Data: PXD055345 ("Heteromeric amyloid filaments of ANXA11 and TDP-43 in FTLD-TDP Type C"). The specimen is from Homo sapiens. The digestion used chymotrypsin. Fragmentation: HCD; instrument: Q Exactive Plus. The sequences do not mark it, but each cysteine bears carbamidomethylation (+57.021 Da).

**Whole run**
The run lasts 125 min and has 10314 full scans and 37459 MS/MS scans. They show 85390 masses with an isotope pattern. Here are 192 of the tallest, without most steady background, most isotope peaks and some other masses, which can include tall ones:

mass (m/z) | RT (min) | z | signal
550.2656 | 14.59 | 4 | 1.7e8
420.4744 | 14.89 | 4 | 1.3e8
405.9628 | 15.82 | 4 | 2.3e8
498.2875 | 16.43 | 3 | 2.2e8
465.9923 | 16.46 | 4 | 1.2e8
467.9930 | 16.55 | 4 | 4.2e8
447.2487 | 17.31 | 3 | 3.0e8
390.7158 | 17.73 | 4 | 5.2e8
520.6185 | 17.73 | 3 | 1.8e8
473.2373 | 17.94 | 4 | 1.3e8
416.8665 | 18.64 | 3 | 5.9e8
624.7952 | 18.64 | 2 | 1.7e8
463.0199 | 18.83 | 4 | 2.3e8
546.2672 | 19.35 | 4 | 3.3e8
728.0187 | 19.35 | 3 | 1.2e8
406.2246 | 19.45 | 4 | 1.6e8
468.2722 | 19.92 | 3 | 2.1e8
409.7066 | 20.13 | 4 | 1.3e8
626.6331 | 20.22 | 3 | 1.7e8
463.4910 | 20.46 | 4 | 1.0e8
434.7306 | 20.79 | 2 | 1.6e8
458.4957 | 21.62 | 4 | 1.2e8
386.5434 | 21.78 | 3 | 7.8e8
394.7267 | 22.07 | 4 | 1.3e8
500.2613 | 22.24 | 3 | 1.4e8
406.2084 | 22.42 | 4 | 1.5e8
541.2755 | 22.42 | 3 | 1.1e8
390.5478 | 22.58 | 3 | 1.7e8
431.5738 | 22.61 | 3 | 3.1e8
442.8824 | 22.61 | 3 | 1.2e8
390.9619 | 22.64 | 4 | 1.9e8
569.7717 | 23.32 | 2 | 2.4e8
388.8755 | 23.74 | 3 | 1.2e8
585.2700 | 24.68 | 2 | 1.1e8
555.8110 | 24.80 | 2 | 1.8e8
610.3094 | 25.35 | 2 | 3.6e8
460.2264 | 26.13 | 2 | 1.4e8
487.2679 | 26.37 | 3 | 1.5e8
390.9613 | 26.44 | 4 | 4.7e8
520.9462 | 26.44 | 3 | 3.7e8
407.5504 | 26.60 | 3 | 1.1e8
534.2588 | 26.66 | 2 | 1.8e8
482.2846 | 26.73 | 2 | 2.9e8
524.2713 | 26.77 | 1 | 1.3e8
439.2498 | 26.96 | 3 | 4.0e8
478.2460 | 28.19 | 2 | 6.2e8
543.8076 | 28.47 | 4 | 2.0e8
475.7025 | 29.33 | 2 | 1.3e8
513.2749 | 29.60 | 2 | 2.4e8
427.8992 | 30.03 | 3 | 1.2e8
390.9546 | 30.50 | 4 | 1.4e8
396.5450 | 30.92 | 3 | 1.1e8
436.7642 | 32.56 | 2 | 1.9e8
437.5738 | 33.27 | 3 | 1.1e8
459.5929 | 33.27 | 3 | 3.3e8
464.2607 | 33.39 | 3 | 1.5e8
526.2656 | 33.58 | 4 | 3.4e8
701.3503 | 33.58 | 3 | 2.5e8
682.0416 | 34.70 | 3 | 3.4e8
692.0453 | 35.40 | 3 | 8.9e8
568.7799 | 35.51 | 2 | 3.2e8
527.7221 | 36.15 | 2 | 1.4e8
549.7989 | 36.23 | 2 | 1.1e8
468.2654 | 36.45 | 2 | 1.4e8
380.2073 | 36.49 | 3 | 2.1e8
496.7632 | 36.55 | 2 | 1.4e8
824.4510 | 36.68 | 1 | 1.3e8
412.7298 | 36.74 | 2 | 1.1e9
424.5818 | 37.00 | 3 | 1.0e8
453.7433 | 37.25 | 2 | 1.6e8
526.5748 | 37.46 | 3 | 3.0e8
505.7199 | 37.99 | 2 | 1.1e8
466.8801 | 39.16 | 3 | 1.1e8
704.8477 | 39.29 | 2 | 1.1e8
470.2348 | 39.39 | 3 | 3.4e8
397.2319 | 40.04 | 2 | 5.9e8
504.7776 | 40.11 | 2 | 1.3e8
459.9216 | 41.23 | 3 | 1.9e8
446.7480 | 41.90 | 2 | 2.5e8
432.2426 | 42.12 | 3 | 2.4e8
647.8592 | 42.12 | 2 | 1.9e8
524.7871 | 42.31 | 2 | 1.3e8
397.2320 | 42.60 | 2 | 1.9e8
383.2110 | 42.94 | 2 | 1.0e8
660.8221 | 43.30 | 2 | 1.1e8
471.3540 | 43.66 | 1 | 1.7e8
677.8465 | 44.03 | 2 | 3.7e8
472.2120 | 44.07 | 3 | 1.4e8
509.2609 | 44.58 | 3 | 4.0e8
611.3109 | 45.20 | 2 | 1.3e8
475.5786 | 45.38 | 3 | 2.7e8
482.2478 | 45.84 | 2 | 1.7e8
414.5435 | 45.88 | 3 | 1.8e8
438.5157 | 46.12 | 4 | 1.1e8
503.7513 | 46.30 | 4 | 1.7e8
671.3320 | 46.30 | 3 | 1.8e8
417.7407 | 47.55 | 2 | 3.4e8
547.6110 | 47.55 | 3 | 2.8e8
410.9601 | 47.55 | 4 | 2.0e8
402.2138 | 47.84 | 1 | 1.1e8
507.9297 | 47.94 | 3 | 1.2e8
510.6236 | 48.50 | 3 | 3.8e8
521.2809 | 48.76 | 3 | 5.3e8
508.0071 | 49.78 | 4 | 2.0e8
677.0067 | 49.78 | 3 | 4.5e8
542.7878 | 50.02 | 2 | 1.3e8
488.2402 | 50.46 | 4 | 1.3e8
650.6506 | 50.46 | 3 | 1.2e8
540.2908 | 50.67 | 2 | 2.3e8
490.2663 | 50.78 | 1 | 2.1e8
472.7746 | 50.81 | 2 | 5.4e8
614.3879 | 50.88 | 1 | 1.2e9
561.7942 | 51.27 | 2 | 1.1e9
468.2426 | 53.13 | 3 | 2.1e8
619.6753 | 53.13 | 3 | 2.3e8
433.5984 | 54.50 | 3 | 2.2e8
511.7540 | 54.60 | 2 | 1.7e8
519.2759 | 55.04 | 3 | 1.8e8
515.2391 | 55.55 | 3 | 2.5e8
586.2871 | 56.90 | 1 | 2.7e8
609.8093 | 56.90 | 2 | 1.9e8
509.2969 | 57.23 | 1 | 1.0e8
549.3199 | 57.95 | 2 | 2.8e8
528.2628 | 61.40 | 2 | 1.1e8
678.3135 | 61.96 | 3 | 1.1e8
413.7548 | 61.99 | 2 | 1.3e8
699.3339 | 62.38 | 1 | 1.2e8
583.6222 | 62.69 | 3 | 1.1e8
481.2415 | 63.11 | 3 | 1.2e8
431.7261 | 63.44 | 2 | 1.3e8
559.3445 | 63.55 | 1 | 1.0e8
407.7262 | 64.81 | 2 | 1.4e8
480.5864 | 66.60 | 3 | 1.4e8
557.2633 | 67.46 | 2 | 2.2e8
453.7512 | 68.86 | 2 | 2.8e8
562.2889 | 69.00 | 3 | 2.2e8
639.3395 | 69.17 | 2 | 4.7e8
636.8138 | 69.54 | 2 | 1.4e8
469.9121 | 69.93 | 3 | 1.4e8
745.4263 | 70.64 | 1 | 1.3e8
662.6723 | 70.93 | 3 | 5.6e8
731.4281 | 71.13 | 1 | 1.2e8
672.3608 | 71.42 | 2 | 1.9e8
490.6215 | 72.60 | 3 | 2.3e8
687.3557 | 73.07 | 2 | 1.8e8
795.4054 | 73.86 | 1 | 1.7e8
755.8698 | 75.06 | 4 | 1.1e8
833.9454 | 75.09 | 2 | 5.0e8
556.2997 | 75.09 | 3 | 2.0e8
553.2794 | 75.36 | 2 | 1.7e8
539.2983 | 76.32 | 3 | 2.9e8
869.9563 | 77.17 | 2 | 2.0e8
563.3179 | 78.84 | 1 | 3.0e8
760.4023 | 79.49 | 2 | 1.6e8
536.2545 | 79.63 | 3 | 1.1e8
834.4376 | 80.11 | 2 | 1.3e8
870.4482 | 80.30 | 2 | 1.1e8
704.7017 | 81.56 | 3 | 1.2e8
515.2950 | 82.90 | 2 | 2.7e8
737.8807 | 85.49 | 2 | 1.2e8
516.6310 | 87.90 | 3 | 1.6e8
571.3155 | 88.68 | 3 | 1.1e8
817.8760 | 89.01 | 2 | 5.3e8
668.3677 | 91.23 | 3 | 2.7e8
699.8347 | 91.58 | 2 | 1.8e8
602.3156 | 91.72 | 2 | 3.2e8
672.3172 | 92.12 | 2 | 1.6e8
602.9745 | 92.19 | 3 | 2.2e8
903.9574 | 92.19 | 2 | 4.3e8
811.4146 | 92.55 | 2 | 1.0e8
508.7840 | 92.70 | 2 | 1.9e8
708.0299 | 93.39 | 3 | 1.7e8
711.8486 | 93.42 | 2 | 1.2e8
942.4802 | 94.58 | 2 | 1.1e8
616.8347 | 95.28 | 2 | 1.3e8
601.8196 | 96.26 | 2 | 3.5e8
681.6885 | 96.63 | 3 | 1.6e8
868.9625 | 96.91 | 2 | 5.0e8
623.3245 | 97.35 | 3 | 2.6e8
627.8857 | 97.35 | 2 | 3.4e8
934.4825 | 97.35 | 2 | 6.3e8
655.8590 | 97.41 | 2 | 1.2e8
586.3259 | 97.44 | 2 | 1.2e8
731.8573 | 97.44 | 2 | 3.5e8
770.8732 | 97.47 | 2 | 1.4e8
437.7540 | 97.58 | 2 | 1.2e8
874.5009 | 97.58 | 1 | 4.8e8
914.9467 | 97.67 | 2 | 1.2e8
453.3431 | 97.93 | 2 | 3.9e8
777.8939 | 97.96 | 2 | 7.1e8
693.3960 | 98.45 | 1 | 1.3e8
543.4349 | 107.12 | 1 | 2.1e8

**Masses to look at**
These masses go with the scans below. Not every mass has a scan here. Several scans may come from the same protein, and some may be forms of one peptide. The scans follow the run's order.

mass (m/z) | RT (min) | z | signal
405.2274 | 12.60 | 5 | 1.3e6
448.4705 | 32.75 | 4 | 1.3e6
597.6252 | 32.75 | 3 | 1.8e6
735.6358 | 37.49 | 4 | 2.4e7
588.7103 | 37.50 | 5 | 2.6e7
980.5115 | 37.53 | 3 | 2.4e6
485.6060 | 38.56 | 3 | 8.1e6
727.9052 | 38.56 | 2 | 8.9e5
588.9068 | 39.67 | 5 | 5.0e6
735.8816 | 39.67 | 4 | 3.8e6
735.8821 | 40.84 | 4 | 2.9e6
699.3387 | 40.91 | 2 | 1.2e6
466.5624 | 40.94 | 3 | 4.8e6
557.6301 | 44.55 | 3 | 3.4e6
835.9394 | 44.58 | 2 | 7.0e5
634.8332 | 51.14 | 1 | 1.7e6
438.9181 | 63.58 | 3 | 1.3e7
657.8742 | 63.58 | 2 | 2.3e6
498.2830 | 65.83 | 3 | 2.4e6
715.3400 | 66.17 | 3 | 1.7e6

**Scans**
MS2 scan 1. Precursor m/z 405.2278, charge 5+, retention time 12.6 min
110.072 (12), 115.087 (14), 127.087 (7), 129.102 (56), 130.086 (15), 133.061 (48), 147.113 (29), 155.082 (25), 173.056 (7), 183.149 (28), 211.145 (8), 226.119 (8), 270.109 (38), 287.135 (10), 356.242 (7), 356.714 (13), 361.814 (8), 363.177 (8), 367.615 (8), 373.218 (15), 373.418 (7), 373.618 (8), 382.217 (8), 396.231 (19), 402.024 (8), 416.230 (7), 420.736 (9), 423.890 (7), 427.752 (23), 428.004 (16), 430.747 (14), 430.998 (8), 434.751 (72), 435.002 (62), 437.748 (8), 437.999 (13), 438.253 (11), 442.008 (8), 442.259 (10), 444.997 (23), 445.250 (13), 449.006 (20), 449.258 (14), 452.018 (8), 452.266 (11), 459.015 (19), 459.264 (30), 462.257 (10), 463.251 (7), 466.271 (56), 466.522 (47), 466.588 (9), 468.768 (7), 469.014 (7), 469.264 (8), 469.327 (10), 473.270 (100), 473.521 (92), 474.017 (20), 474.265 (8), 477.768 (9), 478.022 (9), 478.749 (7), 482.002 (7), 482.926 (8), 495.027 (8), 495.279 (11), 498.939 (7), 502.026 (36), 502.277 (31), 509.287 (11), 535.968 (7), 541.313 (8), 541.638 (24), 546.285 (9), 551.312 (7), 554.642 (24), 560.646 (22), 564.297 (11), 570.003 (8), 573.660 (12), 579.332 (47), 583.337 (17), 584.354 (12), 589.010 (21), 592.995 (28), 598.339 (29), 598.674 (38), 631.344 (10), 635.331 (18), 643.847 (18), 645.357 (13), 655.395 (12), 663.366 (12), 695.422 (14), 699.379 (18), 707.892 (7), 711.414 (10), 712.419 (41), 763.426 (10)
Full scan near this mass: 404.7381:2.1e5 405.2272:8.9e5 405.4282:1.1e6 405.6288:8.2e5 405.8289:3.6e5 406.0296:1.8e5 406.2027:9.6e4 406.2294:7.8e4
Fragment assignments: y1 (133.061), y3 (287.135), b4 (469.327), b6 (695.422), b11 2+ (635.331), b11 3+ (423.890), b12 2+ (699.379), b12 3+ (466.588), b13 2+ (763.426), b13 3+ (509.287), b14 3+ (541.638), b15 3+ (579.332), y2-NH3 (173.056), y3-NH3 (270.109)
Assignment: IARKPEDRSSEKKPLPGN
Certainty: fairly high

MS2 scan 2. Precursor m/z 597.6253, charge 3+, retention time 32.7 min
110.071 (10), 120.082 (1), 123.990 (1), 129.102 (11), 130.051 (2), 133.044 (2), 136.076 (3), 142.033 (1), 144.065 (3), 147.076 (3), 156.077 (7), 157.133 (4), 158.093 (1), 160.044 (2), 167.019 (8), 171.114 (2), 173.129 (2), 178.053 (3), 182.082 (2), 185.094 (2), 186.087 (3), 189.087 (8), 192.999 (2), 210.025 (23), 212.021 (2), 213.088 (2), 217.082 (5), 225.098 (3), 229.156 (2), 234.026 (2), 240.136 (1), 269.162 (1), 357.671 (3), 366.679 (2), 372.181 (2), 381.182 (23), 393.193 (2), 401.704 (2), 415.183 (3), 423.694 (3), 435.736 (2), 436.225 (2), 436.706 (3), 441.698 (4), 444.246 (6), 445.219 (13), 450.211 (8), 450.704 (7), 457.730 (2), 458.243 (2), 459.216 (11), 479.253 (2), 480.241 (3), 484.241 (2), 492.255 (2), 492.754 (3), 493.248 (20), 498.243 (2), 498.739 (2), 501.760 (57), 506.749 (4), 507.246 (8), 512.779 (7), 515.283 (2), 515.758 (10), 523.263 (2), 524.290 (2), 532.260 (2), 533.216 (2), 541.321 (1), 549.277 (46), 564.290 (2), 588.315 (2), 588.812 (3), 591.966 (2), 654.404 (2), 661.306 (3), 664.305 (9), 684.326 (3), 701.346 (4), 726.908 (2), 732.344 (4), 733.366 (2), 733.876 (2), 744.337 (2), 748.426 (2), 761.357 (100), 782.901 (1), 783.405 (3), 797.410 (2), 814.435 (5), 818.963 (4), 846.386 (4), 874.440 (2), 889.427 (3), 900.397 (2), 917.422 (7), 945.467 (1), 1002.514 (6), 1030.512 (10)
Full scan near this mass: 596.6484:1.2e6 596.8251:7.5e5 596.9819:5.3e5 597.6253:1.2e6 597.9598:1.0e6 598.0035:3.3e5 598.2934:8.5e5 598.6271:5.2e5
Fragment assignments: y1 (182.082), y4 (492.255), y5 (549.277), y6 (664.305), y7 (761.357), y7 2+ (381.182), y8 (874.440), y9 (945.467), b2 (217.082), b4 (533.216), b5 (661.306), b6 (732.344), b6 2+ (366.679), b7 (846.386), b7 2+ (423.694), b8 (917.422), b8 2+ (459.216), b9 (1030.512), b9 2+ (515.758), b10 2+ (564.290), y7-NH3 (744.337), y7-H2O 2+ (372.181), b6-H2O 2+ (357.671), b7-NH3 2+ (415.183), b8-NH3 (900.397), b8-H2O 2+ (450.211), b8-NH3 2+ (450.704), b9-H2O 2+ (506.749), b9-NH3 2+ (507.246), a2 (189.087), a8 (889.427), a9 (1002.514), internal AN-CO (158.093), internal PD-CO (185.094), internal AN (186.087), internal PD (213.088), internal PDGPR (523.263), imm C(cam) (133.044), imm Y (136.076)
Assignment: DTCRKANAIPDGPRGY
Certainty: high

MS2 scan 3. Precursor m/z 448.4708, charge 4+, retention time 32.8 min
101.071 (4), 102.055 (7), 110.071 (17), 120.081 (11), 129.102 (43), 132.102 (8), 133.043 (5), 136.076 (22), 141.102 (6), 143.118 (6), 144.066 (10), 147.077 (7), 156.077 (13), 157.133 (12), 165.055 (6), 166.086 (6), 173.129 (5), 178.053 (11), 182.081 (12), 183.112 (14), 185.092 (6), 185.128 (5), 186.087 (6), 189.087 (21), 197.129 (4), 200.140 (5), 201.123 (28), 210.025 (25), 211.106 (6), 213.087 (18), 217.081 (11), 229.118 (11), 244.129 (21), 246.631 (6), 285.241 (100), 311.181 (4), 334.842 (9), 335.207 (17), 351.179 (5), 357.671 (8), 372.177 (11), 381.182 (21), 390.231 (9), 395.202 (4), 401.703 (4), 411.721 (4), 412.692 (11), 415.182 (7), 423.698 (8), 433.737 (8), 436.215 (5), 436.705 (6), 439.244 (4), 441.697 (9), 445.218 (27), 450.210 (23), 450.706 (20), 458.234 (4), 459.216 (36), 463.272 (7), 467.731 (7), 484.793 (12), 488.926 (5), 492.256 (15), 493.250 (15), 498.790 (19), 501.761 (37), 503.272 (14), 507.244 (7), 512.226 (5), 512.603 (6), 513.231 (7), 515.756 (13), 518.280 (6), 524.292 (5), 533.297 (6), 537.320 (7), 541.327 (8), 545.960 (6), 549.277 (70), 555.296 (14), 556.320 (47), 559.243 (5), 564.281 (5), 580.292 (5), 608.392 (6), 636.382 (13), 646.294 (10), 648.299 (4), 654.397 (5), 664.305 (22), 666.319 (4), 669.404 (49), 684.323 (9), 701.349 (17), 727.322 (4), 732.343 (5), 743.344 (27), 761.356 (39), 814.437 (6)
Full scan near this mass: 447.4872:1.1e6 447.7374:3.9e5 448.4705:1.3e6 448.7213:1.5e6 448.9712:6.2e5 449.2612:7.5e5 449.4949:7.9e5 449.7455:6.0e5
Same neutral mass as scan 2, in a different charge state and at about the same time. Recurring here: scan 2's b9 2+, b10 2+, y1, y4, y5, y6, y7 and y7 2+.
Fragment assignments: y1 (182.081), y3 (395.202), y4 (492.256), y4 2+ (246.631), y5 (549.277), y6 (664.305), y7 (761.356), y7 2+ (381.182), b2 (217.081), b6 (732.343), b7 2+ (423.698), b8 2+ (459.216), b9 2+ (515.756), b10 2+ (564.281), y6-H2O (646.294), y7-H2O (743.344), y7-H2O 2+ (372.177), b6-H2O 2+ (357.671), b7-NH3 2+ (415.182), b8-H2O 2+ (450.210), b8-NH3 2+ (450.706), b9-NH3 2+ (507.244), a2 (189.087), internal GPR (311.181), imm C(cam) (133.043), imm Y (136.076)
Assignment: DTCRKANAIPDGPRGY
Certainty: high

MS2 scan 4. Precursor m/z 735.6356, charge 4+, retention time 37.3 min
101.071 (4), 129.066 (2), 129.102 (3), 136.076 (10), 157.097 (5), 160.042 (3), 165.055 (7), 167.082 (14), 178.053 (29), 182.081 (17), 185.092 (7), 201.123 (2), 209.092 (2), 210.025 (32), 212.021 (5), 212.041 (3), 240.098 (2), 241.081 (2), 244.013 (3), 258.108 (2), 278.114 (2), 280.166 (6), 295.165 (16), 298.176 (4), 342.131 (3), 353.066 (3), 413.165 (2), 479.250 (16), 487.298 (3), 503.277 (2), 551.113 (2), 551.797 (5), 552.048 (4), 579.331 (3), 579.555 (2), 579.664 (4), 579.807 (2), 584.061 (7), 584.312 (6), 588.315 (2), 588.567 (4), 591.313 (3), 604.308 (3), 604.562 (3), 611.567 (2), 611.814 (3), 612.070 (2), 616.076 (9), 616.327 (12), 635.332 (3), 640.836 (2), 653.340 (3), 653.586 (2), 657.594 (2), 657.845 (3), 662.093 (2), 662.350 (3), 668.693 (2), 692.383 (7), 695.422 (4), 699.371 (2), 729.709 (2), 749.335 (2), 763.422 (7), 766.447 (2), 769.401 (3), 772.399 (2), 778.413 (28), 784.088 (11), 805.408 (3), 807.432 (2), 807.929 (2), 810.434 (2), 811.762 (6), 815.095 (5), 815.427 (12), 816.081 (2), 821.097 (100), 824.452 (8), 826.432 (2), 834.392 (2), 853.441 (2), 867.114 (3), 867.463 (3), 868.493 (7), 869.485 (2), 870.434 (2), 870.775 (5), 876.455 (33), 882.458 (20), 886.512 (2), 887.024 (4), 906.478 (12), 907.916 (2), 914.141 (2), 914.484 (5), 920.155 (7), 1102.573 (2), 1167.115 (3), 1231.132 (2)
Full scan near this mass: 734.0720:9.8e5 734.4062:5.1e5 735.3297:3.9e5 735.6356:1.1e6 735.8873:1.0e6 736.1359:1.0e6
Relative to scan 1, the neutral mass is about 917.41 Da heavier. Shared peaks include that scan's b6, b11 2+, b12 2+, b13 2+ and b15 3+.
Fragment assignments: y1 (182.081), y2 (295.165), y4 (479.250), y23 3+ (867.114), b6 (695.422), b11 2+ (635.332), b12 2+ (699.371), b13 2+ (763.422), b15 2+ (868.493), b15 3+ (579.331), b19 3+ (692.383), b21 2+ (1167.115), b21 3+ (778.413), b22 2+ (1231.132), b22 3+ (821.097), b23 3+ (853.441), b24 3+ (882.458), b25 3+ (920.155), internal PS-CO (157.097), internal PS-H2O (167.082), internal PS (185.092), internal SL (201.123), internal EQ-H2O (240.098), internal EQ (258.108), internal PSL-H2O (280.166), internal PSL (298.176), internal PED (342.131), imm Q (101.071), imm Y (136.076), b15 3+ 13C (579.664)
Assignment: IARKPEDRSSEKKPLPGNAEEQPSLY
Certainty: high

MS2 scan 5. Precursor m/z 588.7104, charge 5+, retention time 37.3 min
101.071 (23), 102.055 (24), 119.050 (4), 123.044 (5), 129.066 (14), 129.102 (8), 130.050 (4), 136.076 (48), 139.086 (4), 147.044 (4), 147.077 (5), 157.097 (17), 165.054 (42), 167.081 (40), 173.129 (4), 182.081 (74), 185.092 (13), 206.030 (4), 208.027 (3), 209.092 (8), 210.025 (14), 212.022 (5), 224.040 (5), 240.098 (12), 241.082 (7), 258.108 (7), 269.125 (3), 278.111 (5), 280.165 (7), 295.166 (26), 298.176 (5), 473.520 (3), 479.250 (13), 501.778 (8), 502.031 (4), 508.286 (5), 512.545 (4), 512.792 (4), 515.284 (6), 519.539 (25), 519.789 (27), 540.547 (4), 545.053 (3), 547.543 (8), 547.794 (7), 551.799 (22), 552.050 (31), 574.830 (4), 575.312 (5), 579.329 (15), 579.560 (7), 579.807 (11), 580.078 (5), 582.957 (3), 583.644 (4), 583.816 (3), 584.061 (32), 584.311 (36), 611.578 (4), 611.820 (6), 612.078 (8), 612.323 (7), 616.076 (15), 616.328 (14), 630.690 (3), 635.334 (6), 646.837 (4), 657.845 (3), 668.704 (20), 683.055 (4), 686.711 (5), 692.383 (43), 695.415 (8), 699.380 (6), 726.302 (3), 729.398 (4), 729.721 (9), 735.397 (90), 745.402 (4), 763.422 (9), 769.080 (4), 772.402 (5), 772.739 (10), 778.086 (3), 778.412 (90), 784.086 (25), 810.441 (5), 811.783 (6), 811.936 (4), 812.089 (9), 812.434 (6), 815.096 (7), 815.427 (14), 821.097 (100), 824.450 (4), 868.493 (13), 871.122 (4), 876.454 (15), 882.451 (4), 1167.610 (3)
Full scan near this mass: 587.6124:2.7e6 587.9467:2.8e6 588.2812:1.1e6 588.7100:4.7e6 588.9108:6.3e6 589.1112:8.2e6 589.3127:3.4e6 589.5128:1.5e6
Same neutral mass as scan 4, in a different charge state and at about the same time. Shared peaks include scan 4's b15 3+, b19 3+, b21 3+, b22 3+, b24 3+, y1, y2 and y4.
Fragment assignments: y1 (182.081), y2 (295.166), y4 (479.250), b6 (695.415), b7 (810.441), b11 2+ (635.334), b12 2+ (699.380), b13 2+ (763.422), b15 2+ (868.493), b15 3+ (579.329), b17 3+ (630.690), b18 3+ (668.704), b19 3+ (692.383), b20 3+ (735.397), b21 3+ (778.412), b22 3+ (821.097), b24 3+ (882.451), internal PS-CO (157.097), internal PS-H2O (167.081), internal PS (185.092), internal EQ-H2O (240.098), internal EQ (258.108), internal PGN (269.125), internal PSL-H2O (280.165), internal PSL (298.176), imm Q (101.071), imm E (102.055), imm Y (136.076)
Assignment: IARKPEDRSSEKKPLPGNAEEQPSLY
Certainty: high

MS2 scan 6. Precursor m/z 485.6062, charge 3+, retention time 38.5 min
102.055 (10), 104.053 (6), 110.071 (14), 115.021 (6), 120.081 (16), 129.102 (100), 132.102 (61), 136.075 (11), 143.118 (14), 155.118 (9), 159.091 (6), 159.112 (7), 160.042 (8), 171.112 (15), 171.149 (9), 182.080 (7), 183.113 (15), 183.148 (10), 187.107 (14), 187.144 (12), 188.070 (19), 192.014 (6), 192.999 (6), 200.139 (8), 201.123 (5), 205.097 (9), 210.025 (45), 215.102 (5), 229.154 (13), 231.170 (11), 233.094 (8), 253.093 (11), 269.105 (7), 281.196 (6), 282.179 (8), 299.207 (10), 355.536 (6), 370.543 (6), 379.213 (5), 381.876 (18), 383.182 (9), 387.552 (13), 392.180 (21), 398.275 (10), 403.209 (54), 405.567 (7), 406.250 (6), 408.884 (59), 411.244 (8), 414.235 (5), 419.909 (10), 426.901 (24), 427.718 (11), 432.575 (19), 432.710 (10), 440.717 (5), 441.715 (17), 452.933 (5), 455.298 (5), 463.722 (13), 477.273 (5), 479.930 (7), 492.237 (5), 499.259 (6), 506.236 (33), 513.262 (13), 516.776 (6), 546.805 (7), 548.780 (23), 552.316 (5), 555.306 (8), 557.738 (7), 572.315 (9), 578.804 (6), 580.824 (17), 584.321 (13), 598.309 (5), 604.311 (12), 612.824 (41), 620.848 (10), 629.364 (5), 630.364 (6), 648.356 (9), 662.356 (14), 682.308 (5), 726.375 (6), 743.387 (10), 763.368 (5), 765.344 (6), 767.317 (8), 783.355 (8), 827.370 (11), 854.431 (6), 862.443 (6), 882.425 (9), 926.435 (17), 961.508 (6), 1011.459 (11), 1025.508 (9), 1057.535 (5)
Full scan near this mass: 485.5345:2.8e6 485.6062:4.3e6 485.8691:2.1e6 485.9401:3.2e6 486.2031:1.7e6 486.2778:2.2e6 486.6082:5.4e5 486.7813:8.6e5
Fragment assignments: y1 (132.102), y2 (231.170), y9 (1057.535), y10 2+ (578.804), b2 (200.139), b3 (299.207), b4 (398.275), b5 (455.298), b10 2+ (555.306), b11 2+ (612.824), b12 2+ (662.356), y10-CH4SO 2+ (546.805), b2-NH3 (183.113), b3-H2O (281.196), b3-NH3 (282.179), b11-NH3 2+ (604.311), parent-NH3 3+ (479.930), internal VGEK (414.235), imm E (102.055), imm M (104.053), imm H (110.071)
Assignment: KAVVGEKIM[Oxidation]HDVI
Certainty: fairly high

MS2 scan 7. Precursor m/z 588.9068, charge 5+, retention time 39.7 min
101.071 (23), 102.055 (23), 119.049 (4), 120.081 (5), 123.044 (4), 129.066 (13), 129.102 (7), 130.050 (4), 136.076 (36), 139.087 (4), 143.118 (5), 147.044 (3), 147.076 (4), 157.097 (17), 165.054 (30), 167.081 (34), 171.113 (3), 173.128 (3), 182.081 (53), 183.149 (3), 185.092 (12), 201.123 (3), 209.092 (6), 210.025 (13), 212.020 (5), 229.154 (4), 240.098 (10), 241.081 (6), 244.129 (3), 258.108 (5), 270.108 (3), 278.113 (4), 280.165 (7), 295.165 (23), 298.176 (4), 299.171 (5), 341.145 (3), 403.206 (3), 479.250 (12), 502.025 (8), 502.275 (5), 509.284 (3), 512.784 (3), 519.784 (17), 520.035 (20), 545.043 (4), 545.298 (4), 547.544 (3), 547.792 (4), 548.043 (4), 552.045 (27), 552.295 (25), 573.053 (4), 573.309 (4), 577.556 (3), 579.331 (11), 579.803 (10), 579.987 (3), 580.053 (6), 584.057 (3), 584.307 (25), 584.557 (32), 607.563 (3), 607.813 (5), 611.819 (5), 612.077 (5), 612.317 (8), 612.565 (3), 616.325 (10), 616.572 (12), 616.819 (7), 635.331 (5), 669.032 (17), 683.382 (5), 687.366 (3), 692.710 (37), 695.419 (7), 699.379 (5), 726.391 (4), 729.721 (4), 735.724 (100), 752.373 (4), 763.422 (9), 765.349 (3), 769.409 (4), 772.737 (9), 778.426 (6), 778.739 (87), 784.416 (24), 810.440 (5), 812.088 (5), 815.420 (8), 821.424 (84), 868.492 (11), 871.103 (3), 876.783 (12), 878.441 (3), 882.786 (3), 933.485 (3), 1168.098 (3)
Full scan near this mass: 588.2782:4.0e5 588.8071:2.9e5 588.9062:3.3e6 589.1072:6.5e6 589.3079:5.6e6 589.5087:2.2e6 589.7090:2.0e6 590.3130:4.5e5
Compared with scan 5, the neutral mass is about 0.98 Da heavier. Shared peaks include scan 5's b11 2+, b12 2+, b13 2+, b15 2+, b15 3+, y1, y2 and y4. Moved by the same mass, divided by the ion's charge: that scan's b18 3+ to 669.032, b19 3+ to 692.710, b20 3+ to 735.724, b21 3+ to 778.739, b22 3+ to 821.424.
Fragment assignments: y1 (182.081), y2 (295.165), y4 (479.250), b6 (695.419), b7 (810.440), b11 2+ (635.331), b12 2+ (699.379), b13 2+ (763.422), b13 3+ (509.284), b15 2+ (868.492), b15 3+ (579.331), b18 3+ (669.032), b19 3+ (692.710), b20 3+ (735.724), b21 3+ (778.739), b22 3+ (821.424), b24 3+ (882.786), internal PS-CO (157.097), internal PS-H2O (167.081), internal SL-CO (173.128), internal PS (185.092), internal SL (201.123), internal EQ-H2O (240.098), internal EQ (258.108), internal PGN[Deamidated] (270.108), internal PSL-H2O (280.165), internal PSL (298.176), internal PGN[Deamidated]A (341.145), imm Q (101.071), imm E (102.055), imm Y (136.076)
Assignment: IARKPEDRSSEKKPLPGN[Deamidated]AEEQPSLY
Certainty: medium
Could also be: IARKPEDRSSEKKPLPGNAEEQ[Deamidated]PSLY - very low; IARKPEDRSSEKKPLPGNAEEQPSLY with an M+1 precursor - very low

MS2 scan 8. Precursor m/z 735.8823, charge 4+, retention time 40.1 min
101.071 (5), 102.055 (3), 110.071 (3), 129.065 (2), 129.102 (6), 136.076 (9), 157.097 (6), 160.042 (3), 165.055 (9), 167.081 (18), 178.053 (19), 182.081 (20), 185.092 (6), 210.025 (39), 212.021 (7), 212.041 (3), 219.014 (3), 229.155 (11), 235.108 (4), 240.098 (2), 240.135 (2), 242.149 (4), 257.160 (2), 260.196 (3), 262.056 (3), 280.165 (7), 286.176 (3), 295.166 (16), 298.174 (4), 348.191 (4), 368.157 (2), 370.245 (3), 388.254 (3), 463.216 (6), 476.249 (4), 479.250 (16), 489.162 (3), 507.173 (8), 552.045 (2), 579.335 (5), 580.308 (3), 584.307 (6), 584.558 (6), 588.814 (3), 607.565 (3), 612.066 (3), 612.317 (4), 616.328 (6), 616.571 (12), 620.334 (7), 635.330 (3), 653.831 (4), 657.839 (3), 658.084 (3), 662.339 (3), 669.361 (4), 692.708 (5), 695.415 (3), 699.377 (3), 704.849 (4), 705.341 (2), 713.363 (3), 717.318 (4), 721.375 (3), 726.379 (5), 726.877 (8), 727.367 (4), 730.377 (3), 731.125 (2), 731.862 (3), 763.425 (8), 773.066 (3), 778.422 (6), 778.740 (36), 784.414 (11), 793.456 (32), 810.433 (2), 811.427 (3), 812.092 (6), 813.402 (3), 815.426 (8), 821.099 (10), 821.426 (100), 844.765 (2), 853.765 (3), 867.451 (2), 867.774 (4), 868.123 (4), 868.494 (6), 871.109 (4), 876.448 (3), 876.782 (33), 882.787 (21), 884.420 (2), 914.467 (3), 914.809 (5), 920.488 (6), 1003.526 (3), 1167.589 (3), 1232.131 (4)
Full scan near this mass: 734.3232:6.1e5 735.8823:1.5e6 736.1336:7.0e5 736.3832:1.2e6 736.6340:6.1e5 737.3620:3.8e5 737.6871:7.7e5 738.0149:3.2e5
Against scan 5, this peptide measures about 0.98 Da heavier. The peaks in common include scan 5's b11 2+, b12 2+, b13 2+, b15 2+, b15 3+, y1, y2 and y4. Shifted by that mass, divided by the ion's charge: scan 5's b19 3+ to 692.708, b21 3+ to 778.740, b22 3+ to 821.426, b24 3+ to 882.787.
Fragment assignments: y1 (182.081), y2 (295.166), y4 (479.250), b6 (695.415), b11 2+ (635.330), b12 2+ (699.377), b13 2+ (763.425), b15 2+ (868.494), b15 3+ (579.335), b19 3+ (692.708), b21 3+ (778.740), b22 3+ (821.426), b24 3+ (882.787), b25 3+ (920.488), internal PSL-H2O (280.165), internal PSL (298.174), imm Q (101.071), imm E (102.055), imm Y (136.076)
Assignment: IARKPEDRSSEKKPLPGN[Deamidated]AEEQPSLY
Certainty: medium
Could also be: IARKPEDRSSEKKPLPGNAEEQ[Deamidated]PSLY - very low; IARKPEDRSSEKKPLPGNAEEQPSLY with an M+1 precursor - very low

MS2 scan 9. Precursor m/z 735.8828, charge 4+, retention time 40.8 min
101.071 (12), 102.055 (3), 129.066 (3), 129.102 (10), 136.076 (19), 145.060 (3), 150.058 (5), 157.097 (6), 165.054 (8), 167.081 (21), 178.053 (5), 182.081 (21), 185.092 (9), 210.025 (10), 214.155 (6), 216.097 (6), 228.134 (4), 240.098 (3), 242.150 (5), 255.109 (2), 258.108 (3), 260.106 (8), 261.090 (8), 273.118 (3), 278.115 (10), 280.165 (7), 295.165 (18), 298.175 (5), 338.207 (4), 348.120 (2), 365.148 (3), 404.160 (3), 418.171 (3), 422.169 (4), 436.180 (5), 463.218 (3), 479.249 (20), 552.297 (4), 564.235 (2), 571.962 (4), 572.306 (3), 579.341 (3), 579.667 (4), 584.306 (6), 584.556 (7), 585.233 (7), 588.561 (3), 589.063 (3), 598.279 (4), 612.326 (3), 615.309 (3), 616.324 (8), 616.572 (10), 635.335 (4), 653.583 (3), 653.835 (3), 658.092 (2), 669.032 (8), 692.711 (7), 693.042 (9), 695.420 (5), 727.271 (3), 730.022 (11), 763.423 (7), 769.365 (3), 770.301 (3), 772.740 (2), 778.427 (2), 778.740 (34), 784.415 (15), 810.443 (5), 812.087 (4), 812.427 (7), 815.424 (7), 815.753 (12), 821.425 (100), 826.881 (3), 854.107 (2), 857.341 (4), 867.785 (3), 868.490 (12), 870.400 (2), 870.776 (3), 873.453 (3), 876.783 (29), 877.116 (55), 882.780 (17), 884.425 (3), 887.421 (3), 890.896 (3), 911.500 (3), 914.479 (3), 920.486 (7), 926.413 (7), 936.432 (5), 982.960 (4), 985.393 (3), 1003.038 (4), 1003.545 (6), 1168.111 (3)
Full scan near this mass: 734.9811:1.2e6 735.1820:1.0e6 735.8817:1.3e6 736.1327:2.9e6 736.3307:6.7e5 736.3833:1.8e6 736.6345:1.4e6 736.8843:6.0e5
Against scan 5, this peptide measures about 0.99 Da heavier. Recurring here: scan 5's b6, b7, b11 2+, b13 2+, b15 2+, y1, y2 and y4. Moved by the same mass, divided by the ion's charge: scan 5's b18 3+ to 669.032, b19 3+ to 692.711, b21 3+ to 778.740, b22 3+ to 821.425, b24 3+ to 882.780.
Fragment assignments: y1 (182.081), y2 (295.165), y4 (479.249), y8 (936.432), b6 (695.420), b7 (810.443), b11 2+ (635.335), b13 2+ (763.423), b15 2+ (868.490), b18 2+ (1003.038), b18 3+ (669.032), b19 3+ (692.711), b21 3+ (778.740), b22 3+ (821.425), b24 3+ (882.780), b25 3+ (920.486), internal PSL-H2O (280.165), internal PSL (298.175), imm Q (101.071), imm E (102.055), imm Y (136.076), b19 3+ 13C (693.042), b18 2+ 13C (1003.545)
Assignment: IARKPEDRSSEKKPLPGN[Deamidated]AEEQPSLY
Certainty: medium
Could also be: IARKPEDRSSEKKPLPGNAEEQPSLY with an M+1 precursor - very low

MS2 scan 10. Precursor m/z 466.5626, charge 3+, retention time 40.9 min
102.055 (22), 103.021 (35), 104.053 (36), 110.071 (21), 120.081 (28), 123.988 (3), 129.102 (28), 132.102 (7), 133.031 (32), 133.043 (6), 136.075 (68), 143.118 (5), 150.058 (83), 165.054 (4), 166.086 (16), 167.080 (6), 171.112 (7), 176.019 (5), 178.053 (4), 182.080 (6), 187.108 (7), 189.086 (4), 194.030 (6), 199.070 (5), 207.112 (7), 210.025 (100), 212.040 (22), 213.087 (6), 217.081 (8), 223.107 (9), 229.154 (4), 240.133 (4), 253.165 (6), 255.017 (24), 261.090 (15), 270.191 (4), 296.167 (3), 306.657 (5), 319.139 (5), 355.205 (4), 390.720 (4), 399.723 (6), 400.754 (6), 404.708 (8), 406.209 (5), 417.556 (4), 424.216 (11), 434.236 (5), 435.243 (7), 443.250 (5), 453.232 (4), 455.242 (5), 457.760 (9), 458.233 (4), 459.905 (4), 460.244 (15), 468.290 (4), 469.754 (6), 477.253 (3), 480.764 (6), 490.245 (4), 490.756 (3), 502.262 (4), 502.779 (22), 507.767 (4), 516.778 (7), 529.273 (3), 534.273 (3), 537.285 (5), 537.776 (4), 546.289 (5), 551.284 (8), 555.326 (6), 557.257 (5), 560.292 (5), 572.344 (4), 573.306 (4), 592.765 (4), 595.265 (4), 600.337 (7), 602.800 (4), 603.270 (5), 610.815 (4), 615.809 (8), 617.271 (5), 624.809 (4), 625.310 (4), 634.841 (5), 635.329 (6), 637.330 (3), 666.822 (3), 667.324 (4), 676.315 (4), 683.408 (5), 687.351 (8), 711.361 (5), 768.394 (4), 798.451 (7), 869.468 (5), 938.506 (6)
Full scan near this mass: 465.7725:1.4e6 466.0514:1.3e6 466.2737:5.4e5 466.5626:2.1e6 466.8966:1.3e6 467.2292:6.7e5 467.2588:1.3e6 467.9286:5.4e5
Fragment assignments: y1 (150.058), b3 (355.205), b4 (468.290), b5 (555.326), b6 (683.408), b7 (798.451), b7 2+ (399.723), b8 (869.468), b8 2+ (435.243), b9 2+ (516.778), b10 2+ (560.292), b11 2+ (624.809), y2-H2O (261.090), b7-H2O 2+ (390.720), b9-H2O 2+ (507.767), b10-H2O 2+ (551.284), b11-H2O 2+ (615.809), a2 (171.112), imm E (102.055), imm M (104.053), imm Y (136.075), b11 2+ 13C (625.310)
Assignment: TPRLSKDAYSEM
Certainty: high

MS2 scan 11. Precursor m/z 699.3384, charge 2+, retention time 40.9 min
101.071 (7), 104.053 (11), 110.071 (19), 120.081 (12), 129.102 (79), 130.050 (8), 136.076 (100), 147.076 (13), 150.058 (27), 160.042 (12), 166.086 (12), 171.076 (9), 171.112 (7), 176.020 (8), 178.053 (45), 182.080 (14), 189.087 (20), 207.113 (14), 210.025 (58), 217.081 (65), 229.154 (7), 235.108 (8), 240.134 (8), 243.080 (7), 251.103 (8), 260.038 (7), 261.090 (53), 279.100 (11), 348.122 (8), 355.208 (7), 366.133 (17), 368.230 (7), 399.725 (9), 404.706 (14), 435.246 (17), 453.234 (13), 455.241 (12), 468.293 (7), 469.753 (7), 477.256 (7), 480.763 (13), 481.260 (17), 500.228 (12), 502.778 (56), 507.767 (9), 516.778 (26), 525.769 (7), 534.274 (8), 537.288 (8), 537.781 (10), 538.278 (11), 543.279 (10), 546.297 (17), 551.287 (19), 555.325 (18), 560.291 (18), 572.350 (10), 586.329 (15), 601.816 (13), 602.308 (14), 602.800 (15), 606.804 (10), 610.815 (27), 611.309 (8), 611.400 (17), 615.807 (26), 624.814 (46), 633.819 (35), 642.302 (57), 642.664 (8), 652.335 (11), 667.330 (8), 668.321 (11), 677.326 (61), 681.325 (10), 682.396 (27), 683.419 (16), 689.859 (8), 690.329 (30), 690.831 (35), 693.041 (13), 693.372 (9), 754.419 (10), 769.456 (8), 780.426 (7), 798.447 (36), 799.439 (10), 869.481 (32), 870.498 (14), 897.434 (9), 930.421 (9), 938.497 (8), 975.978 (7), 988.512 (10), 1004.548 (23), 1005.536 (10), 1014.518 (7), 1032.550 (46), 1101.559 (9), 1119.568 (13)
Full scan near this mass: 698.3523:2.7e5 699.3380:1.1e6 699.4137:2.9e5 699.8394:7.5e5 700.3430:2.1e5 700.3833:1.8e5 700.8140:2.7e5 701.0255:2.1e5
Same neutral mass as scan 10, at another charge and at about the same time. Shared peaks include that scan's b7, b7 2+, b8, b8 2+, b9 2+, b10 2+, b11 2+ and y1.
Fragment assignments: y1 (150.058), y2 (279.100), y3 (366.133), b3 (355.208), b4 (468.293), b5 (555.325), b6 (683.419), b7 (798.447), b7 2+ (399.725), b8 (869.481), b8 2+ (435.246), b9 (1032.550), b9 2+ (516.778), b10 (1119.568), b10 2+ (560.291), b11 2+ (624.814), y2-H2O (261.090), y3-H2O (348.122), b9-H2O 2+ (507.767), b10-H2O (1101.559), b10-H2O 2+ (551.287), b11-H2O 2+ (615.807), a2 (171.112), a9 (1004.548), parent-H2O 2+ (690.329), parent-NH3 2+ (690.831), imm M (104.053), imm Y (136.076)
Assignment: TPRLSKDAYSEM
Certainty: high

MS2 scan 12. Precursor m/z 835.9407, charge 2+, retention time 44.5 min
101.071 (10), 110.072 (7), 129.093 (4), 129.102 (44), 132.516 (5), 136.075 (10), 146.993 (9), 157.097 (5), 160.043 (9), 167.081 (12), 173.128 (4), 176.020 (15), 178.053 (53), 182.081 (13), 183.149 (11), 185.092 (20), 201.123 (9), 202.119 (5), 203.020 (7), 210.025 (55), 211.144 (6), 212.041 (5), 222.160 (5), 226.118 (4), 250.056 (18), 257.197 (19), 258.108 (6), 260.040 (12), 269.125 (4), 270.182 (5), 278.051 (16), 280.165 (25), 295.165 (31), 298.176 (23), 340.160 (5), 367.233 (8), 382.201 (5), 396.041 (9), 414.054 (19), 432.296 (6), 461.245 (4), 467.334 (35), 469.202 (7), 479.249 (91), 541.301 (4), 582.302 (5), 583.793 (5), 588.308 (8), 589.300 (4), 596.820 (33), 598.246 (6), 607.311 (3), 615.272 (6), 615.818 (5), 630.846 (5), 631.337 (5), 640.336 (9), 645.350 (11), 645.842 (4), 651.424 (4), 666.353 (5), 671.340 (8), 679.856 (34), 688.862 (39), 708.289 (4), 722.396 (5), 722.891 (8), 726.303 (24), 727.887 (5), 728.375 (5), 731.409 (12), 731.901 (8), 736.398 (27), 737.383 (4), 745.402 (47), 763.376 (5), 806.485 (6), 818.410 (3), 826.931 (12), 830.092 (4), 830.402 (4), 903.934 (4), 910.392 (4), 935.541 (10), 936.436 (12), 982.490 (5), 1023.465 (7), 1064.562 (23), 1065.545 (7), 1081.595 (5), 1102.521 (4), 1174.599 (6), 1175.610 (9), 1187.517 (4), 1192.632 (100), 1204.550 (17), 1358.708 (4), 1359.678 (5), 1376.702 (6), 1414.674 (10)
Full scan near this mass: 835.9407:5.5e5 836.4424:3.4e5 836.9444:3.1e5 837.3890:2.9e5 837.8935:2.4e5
Relative to scan 4, this peptide measures about 1268.65 Da lighter. The peaks in common include that scan's y1, y2 and y4. Shifted by that mass, divided by the ion's charge: scan 4's b22 2+ to 596.820 (b11 2+ here).
Fragment assignments: y1 (182.081), y2 (295.165), y3 (382.201), y4 (479.249), y5 (607.311), y8 (936.436), y11 (1204.550), y13 (1414.674), b2 (257.197), b4 (467.334), b8 (806.485), b9 (935.541), b10 (1064.562), b11 (1192.632), b11 2+ (596.820), b12 2+ (645.350), b13 (1376.702), b13 2+ (688.862), b14 2+ (745.402), y4-H2O (461.245), y5-H2O (589.300), y11-NH3 (1187.517), y14-NH3 2+ (763.376), b11-NH3 (1175.610), b11-NH3 2+ (588.308), b13-H2O (1358.708), b13-NH3 (1359.678), b13-H2O 2+ (679.856), b14-H2O 2+ (736.398), parent-H2O 2+ (826.931), internal PS-CO (157.097), internal PS-H2O (167.081), internal SL-CO (173.128), internal PL-CO (183.149), internal PS (185.092), internal SL (201.123), internal PL (211.144), internal QP (226.118), internal EQ (258.108), internal PGN (269.125), internal PSL-H2O (280.165), internal PSL (298.176), internal PGNA (340.160), internal PGNAE (469.202), internal PGNAEE (598.246), imm Q (101.071), imm Y (136.075)
Assignment: KKPLPGNAEEQPSLY
Certainty: high

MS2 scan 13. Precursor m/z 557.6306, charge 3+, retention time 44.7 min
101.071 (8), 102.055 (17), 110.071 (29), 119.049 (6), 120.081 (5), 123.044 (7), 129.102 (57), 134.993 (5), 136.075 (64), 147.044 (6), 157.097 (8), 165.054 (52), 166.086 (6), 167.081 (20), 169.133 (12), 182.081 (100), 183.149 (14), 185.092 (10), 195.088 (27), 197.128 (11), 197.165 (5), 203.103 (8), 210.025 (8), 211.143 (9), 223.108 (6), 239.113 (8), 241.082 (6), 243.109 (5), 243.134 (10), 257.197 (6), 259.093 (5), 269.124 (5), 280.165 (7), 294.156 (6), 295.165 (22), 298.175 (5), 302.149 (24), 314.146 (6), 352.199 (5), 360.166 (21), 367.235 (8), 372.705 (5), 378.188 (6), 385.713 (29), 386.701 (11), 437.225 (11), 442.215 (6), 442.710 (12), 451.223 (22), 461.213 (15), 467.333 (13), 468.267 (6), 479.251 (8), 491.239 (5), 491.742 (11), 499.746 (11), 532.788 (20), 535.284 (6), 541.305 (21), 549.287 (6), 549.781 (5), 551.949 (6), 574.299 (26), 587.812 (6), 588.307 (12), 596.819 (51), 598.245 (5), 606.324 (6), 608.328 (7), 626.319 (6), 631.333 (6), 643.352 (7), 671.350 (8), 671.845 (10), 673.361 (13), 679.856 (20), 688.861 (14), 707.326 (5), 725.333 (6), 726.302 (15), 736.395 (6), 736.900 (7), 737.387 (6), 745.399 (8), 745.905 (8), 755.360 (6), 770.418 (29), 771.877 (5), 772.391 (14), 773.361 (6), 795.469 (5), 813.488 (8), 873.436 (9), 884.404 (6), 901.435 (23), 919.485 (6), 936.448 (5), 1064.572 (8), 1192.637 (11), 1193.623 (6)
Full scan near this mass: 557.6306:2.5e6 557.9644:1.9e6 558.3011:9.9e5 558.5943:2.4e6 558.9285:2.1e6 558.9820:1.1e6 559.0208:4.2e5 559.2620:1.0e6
The same neutral mass as scan 12, in a different charge state and at about the same time. Shared peaks include that scan's b10, b11, b11 2+, b13 2+, b14 2+, y1, y2 and y4.
Fragment assignments: y1 (182.081), y2 (295.165), y4 (479.251), b2 (257.197), b2 2+ (129.102), b4 (467.333), b9 2+ (468.267), b10 (1064.572), b10 2+ (532.788), b11 (1192.637), b11 2+ (596.819), b13 2+ (688.861), b14 2+ (745.399), b11-H2O 2+ (587.812), b11-NH3 2+ (588.307), b13-H2O 2+ (679.856), b14-H2O 2+ (736.395), parent-NH3 3+ (551.949), internal GNA (243.109), internal PGN (269.124), internal PSL-H2O (280.165), internal PSL (298.175), internal PGNAEE (598.245), imm Q (101.071), imm E (102.055), imm Y (136.075), b14-H2O 2+ 13C (736.900), b14 2+ 13C (745.905)
Assignment: KKPLPGNAEEQPSLY
Certainty: high

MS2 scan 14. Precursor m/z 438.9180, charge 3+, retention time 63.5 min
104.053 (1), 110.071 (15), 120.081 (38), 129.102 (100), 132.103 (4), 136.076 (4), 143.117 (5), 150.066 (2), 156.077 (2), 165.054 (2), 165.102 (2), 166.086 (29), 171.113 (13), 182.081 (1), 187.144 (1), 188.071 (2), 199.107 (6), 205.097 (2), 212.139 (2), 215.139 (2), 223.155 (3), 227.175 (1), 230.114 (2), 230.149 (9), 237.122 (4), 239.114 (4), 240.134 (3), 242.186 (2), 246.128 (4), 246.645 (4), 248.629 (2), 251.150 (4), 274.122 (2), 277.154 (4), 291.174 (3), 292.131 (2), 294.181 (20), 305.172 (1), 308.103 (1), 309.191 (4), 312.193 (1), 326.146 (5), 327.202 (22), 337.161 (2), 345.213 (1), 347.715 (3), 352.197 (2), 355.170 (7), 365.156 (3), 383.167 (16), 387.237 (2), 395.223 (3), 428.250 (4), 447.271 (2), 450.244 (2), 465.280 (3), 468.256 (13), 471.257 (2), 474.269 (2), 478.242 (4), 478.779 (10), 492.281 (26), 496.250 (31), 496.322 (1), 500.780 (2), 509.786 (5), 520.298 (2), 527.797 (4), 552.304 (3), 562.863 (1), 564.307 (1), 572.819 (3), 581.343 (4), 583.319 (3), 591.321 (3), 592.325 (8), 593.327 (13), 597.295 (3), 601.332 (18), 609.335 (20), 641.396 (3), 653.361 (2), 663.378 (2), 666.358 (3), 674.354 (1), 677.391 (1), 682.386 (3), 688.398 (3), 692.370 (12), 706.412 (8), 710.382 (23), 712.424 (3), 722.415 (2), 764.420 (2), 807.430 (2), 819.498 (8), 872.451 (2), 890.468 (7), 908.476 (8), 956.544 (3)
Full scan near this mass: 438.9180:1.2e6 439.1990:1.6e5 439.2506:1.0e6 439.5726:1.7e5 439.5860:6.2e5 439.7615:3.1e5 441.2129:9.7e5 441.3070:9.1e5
Fragment assignments: y1 (166.086), y2 (294.181), y3 (395.223), y4 (492.281), y4 2+ (246.645), y5 (593.327), y6 (706.412), y7 (819.498), y8 (956.544), y8 2+ (478.779), y10 2+ (572.819), y11 2+ (601.332), b2 (171.113), b5 (496.250), b5 2+ (248.629), b6 (609.335), b6 2+ (305.172), b7 (722.415), y2-NH3 (277.154), y4-H2O (474.269), y6-H2O (688.398), y9-H2O 2+ (520.298), y10-NH3 2+ (564.307), y11-H2O 2+ (592.325), b3-H2O (240.134), b5-H2O (478.242), b6-H2O (591.321), a2 (143.117), a3 (230.149), a5 (468.256), a6 (581.343), internal LT-CO (187.144), internal TP (199.107), internal LT (215.139), internal HI-CO (223.155), internal IL (227.175), internal TH (239.114), internal HI (251.150), internal PTK-H2O (309.191), internal LTP (312.193), internal STH (326.146), internal PTK (327.202), internal THI (352.197), internal GSTH (383.167), internal TPTK (428.250), internal THIL (465.280), imm H (110.071), imm F (120.081)
Assignment: IGSTHILTPTKF
Certainty: high

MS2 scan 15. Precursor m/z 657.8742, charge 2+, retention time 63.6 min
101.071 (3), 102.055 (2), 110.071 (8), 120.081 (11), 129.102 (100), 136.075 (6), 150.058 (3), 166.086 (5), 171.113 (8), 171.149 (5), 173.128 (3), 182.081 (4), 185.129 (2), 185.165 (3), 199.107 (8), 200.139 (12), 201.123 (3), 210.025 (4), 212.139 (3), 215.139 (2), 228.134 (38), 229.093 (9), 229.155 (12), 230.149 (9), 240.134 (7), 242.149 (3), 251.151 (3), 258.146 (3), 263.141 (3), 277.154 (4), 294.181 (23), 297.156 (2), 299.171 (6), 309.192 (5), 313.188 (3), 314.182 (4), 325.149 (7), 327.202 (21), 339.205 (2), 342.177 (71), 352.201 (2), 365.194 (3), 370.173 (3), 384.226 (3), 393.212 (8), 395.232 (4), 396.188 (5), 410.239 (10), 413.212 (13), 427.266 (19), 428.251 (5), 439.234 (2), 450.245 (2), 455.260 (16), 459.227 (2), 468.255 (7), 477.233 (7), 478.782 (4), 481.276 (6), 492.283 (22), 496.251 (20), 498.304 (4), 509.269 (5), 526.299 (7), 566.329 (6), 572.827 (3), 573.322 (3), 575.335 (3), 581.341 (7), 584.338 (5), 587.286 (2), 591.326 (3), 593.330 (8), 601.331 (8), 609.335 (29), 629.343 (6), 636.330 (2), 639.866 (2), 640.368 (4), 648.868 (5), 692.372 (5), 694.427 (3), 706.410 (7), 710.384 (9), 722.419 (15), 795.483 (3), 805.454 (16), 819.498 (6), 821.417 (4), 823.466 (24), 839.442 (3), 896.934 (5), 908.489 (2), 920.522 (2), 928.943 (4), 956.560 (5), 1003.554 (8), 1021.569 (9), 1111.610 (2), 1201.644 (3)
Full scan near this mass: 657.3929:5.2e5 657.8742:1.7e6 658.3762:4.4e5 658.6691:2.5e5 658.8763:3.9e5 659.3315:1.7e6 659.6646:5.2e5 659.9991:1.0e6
The same neutral mass as scan 14, at another charge and at about the same time. The peaks in common include that scan's y4, y5, y6, y7, y8, y8 2+, y10 2+ and y11 2+.
Fragment assignments: y1 (166.086), y2 (294.181), y3 (395.232), y4 (492.283), y5 (593.330), y6 (706.410), y7 (819.498), y8 (956.560), y8 2+ (478.782), y10 2+ (572.827), y11 (1201.644), y11 2+ (601.331), b2 (171.113), b3 (258.146), b5 (496.251), b6 (609.335), b7 (722.419), b8 (823.466), b9 (920.522), b10 (1021.569), b11 2+ (575.335), y2-NH3 (277.154), b3-H2O (240.134), b6-H2O (591.326), b8-H2O (805.454), b10-H2O (1003.554), b11-H2O 2+ (566.329), a3 (230.149), a5 (468.255), a6 (581.341), a7 (694.427), parent-H2O 2+ (648.868), internal PTK-H2O (309.192), internal PTK (327.202), internal THI (352.201), internal TPTK (428.251), imm H (110.071), imm F (120.081)
Assignment: IGSTHILTPTKF
Certainty: high

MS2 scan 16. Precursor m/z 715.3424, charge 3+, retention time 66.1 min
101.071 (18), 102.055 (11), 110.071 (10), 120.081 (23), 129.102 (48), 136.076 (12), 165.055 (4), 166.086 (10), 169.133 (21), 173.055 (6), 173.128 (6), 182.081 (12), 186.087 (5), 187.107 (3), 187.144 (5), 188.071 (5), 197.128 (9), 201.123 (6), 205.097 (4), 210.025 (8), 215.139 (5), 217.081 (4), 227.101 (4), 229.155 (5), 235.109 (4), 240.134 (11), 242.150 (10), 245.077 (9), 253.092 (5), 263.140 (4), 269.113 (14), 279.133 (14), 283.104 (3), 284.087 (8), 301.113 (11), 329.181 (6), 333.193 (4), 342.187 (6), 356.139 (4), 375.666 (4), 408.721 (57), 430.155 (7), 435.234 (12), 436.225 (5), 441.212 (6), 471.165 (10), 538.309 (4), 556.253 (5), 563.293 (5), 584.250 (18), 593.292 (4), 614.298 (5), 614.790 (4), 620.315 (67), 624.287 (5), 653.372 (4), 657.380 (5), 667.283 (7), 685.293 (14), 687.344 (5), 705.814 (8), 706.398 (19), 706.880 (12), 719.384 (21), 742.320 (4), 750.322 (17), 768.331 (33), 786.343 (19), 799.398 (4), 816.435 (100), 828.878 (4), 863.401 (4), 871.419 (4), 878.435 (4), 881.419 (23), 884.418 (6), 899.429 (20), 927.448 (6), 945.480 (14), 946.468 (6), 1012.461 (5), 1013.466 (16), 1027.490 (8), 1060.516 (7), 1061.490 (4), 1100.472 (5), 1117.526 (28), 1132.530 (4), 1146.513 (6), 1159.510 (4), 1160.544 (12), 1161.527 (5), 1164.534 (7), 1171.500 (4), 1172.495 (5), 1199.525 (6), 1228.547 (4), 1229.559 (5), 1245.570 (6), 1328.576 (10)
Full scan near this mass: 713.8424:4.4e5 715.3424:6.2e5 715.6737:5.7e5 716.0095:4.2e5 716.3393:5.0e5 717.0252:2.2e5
Fragment assignments: y1 (182.081), y2 (279.133), y3 (435.234), y4 (563.293), y5 (620.315), y6 (719.384), y7 (816.435), y7 2+ (408.721), y8 (945.480), y10 (1117.526), b3 (356.139), b4 (471.165), b5 (584.250), b6 (685.293), b7 (786.343), b8 (899.429), b9 (1027.490), b11 (1199.525), b12 (1328.576), y11-NH3 (1228.547), b6-H2O (667.283), b7-H2O (768.331), b8-H2O (881.419), b8-H2O 2+ (441.212), a5 (556.253), internal PV-CO (169.133), internal GD (173.055), internal QG (186.087), internal LT-CO (187.144), internal PV (197.128), internal LT (215.139), internal DE-CO (217.081), internal EP (227.101), internal IQ (242.150), internal DE (245.077), internal HD (253.092), internal QGD (301.113), internal GQR (342.187), internal QGDE (430.155), internal PVGQR (538.309), imm Q (101.071), imm E (102.055), imm H (110.071), imm Y (136.076), y11-NH3 13C (1229.559)
Assignment: SMHDLTTIQGDEPVGQRPY
Certainty: high

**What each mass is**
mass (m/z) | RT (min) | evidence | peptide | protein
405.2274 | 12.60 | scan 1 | IARKPEDRSSEKKPLPGN | TMEM35A
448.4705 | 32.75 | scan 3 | DTCRKANAIPDGPRGY | YARS2
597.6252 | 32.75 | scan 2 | DTCRKANAIPDGPRGY | YARS2
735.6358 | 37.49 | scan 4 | IARKPEDRSSEKKPLPGNAEEQPSLY | TMEM35A
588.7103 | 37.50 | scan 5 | IARKPEDRSSEKKPLPGNAEEQPSLY | TMEM35A
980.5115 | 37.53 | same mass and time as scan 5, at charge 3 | IARKPEDRSSEKKPLPGNAEEQPSLY | TMEM35A
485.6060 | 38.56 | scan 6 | KAVVGEKIM[Oxidation]HDVI | STXBP1
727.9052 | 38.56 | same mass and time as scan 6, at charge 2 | KAVVGEKIM[Oxidation]HDVI | STXBP1
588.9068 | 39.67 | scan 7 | IARKPEDRSSEKKPLPGN[Deamidated]AEEQPSLY (modification uncertain) | TMEM35A
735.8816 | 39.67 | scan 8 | IARKPEDRSSEKKPLPGN[Deamidated]AEEQPSLY (modification uncertain) | TMEM35A
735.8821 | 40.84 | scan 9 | IARKPEDRSSEKKPLPGN[Deamidated]AEEQPSLY (uncertain) | TMEM35A
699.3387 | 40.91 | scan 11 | TPRLSKDAYSEM | TMEM35A
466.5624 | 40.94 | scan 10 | TPRLSKDAYSEM | TMEM35A
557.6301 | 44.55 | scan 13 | KKPLPGNAEEQPSLY | TMEM35A
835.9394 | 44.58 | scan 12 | KKPLPGNAEEQPSLY | TMEM35A
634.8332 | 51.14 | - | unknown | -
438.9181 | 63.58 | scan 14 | IGSTHILTPTKF | a variant or close relative of STXBP1
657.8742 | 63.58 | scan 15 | IGSTHILTPTKF | a variant or close relative of STXBP1
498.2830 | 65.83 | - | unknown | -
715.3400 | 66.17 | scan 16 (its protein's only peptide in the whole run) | SMHDLTTIQGDEPVGQRPY | REEP3 (rests on one peptide)

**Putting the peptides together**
- Scans 1, 4, 5, 7, 8, 9, 10, 11, 12 and 13: 4 peptides of Novel acetylcholine receptor chaperone (TMEM35A, Q53FP2). These scans cover residues 29-40 and 131-156 of its 167 residues.
- Scans 6, 14 and 15: 2 peptides of Syntaxin-binding protein 1 (STXBP1, P61764) or of its close relatives.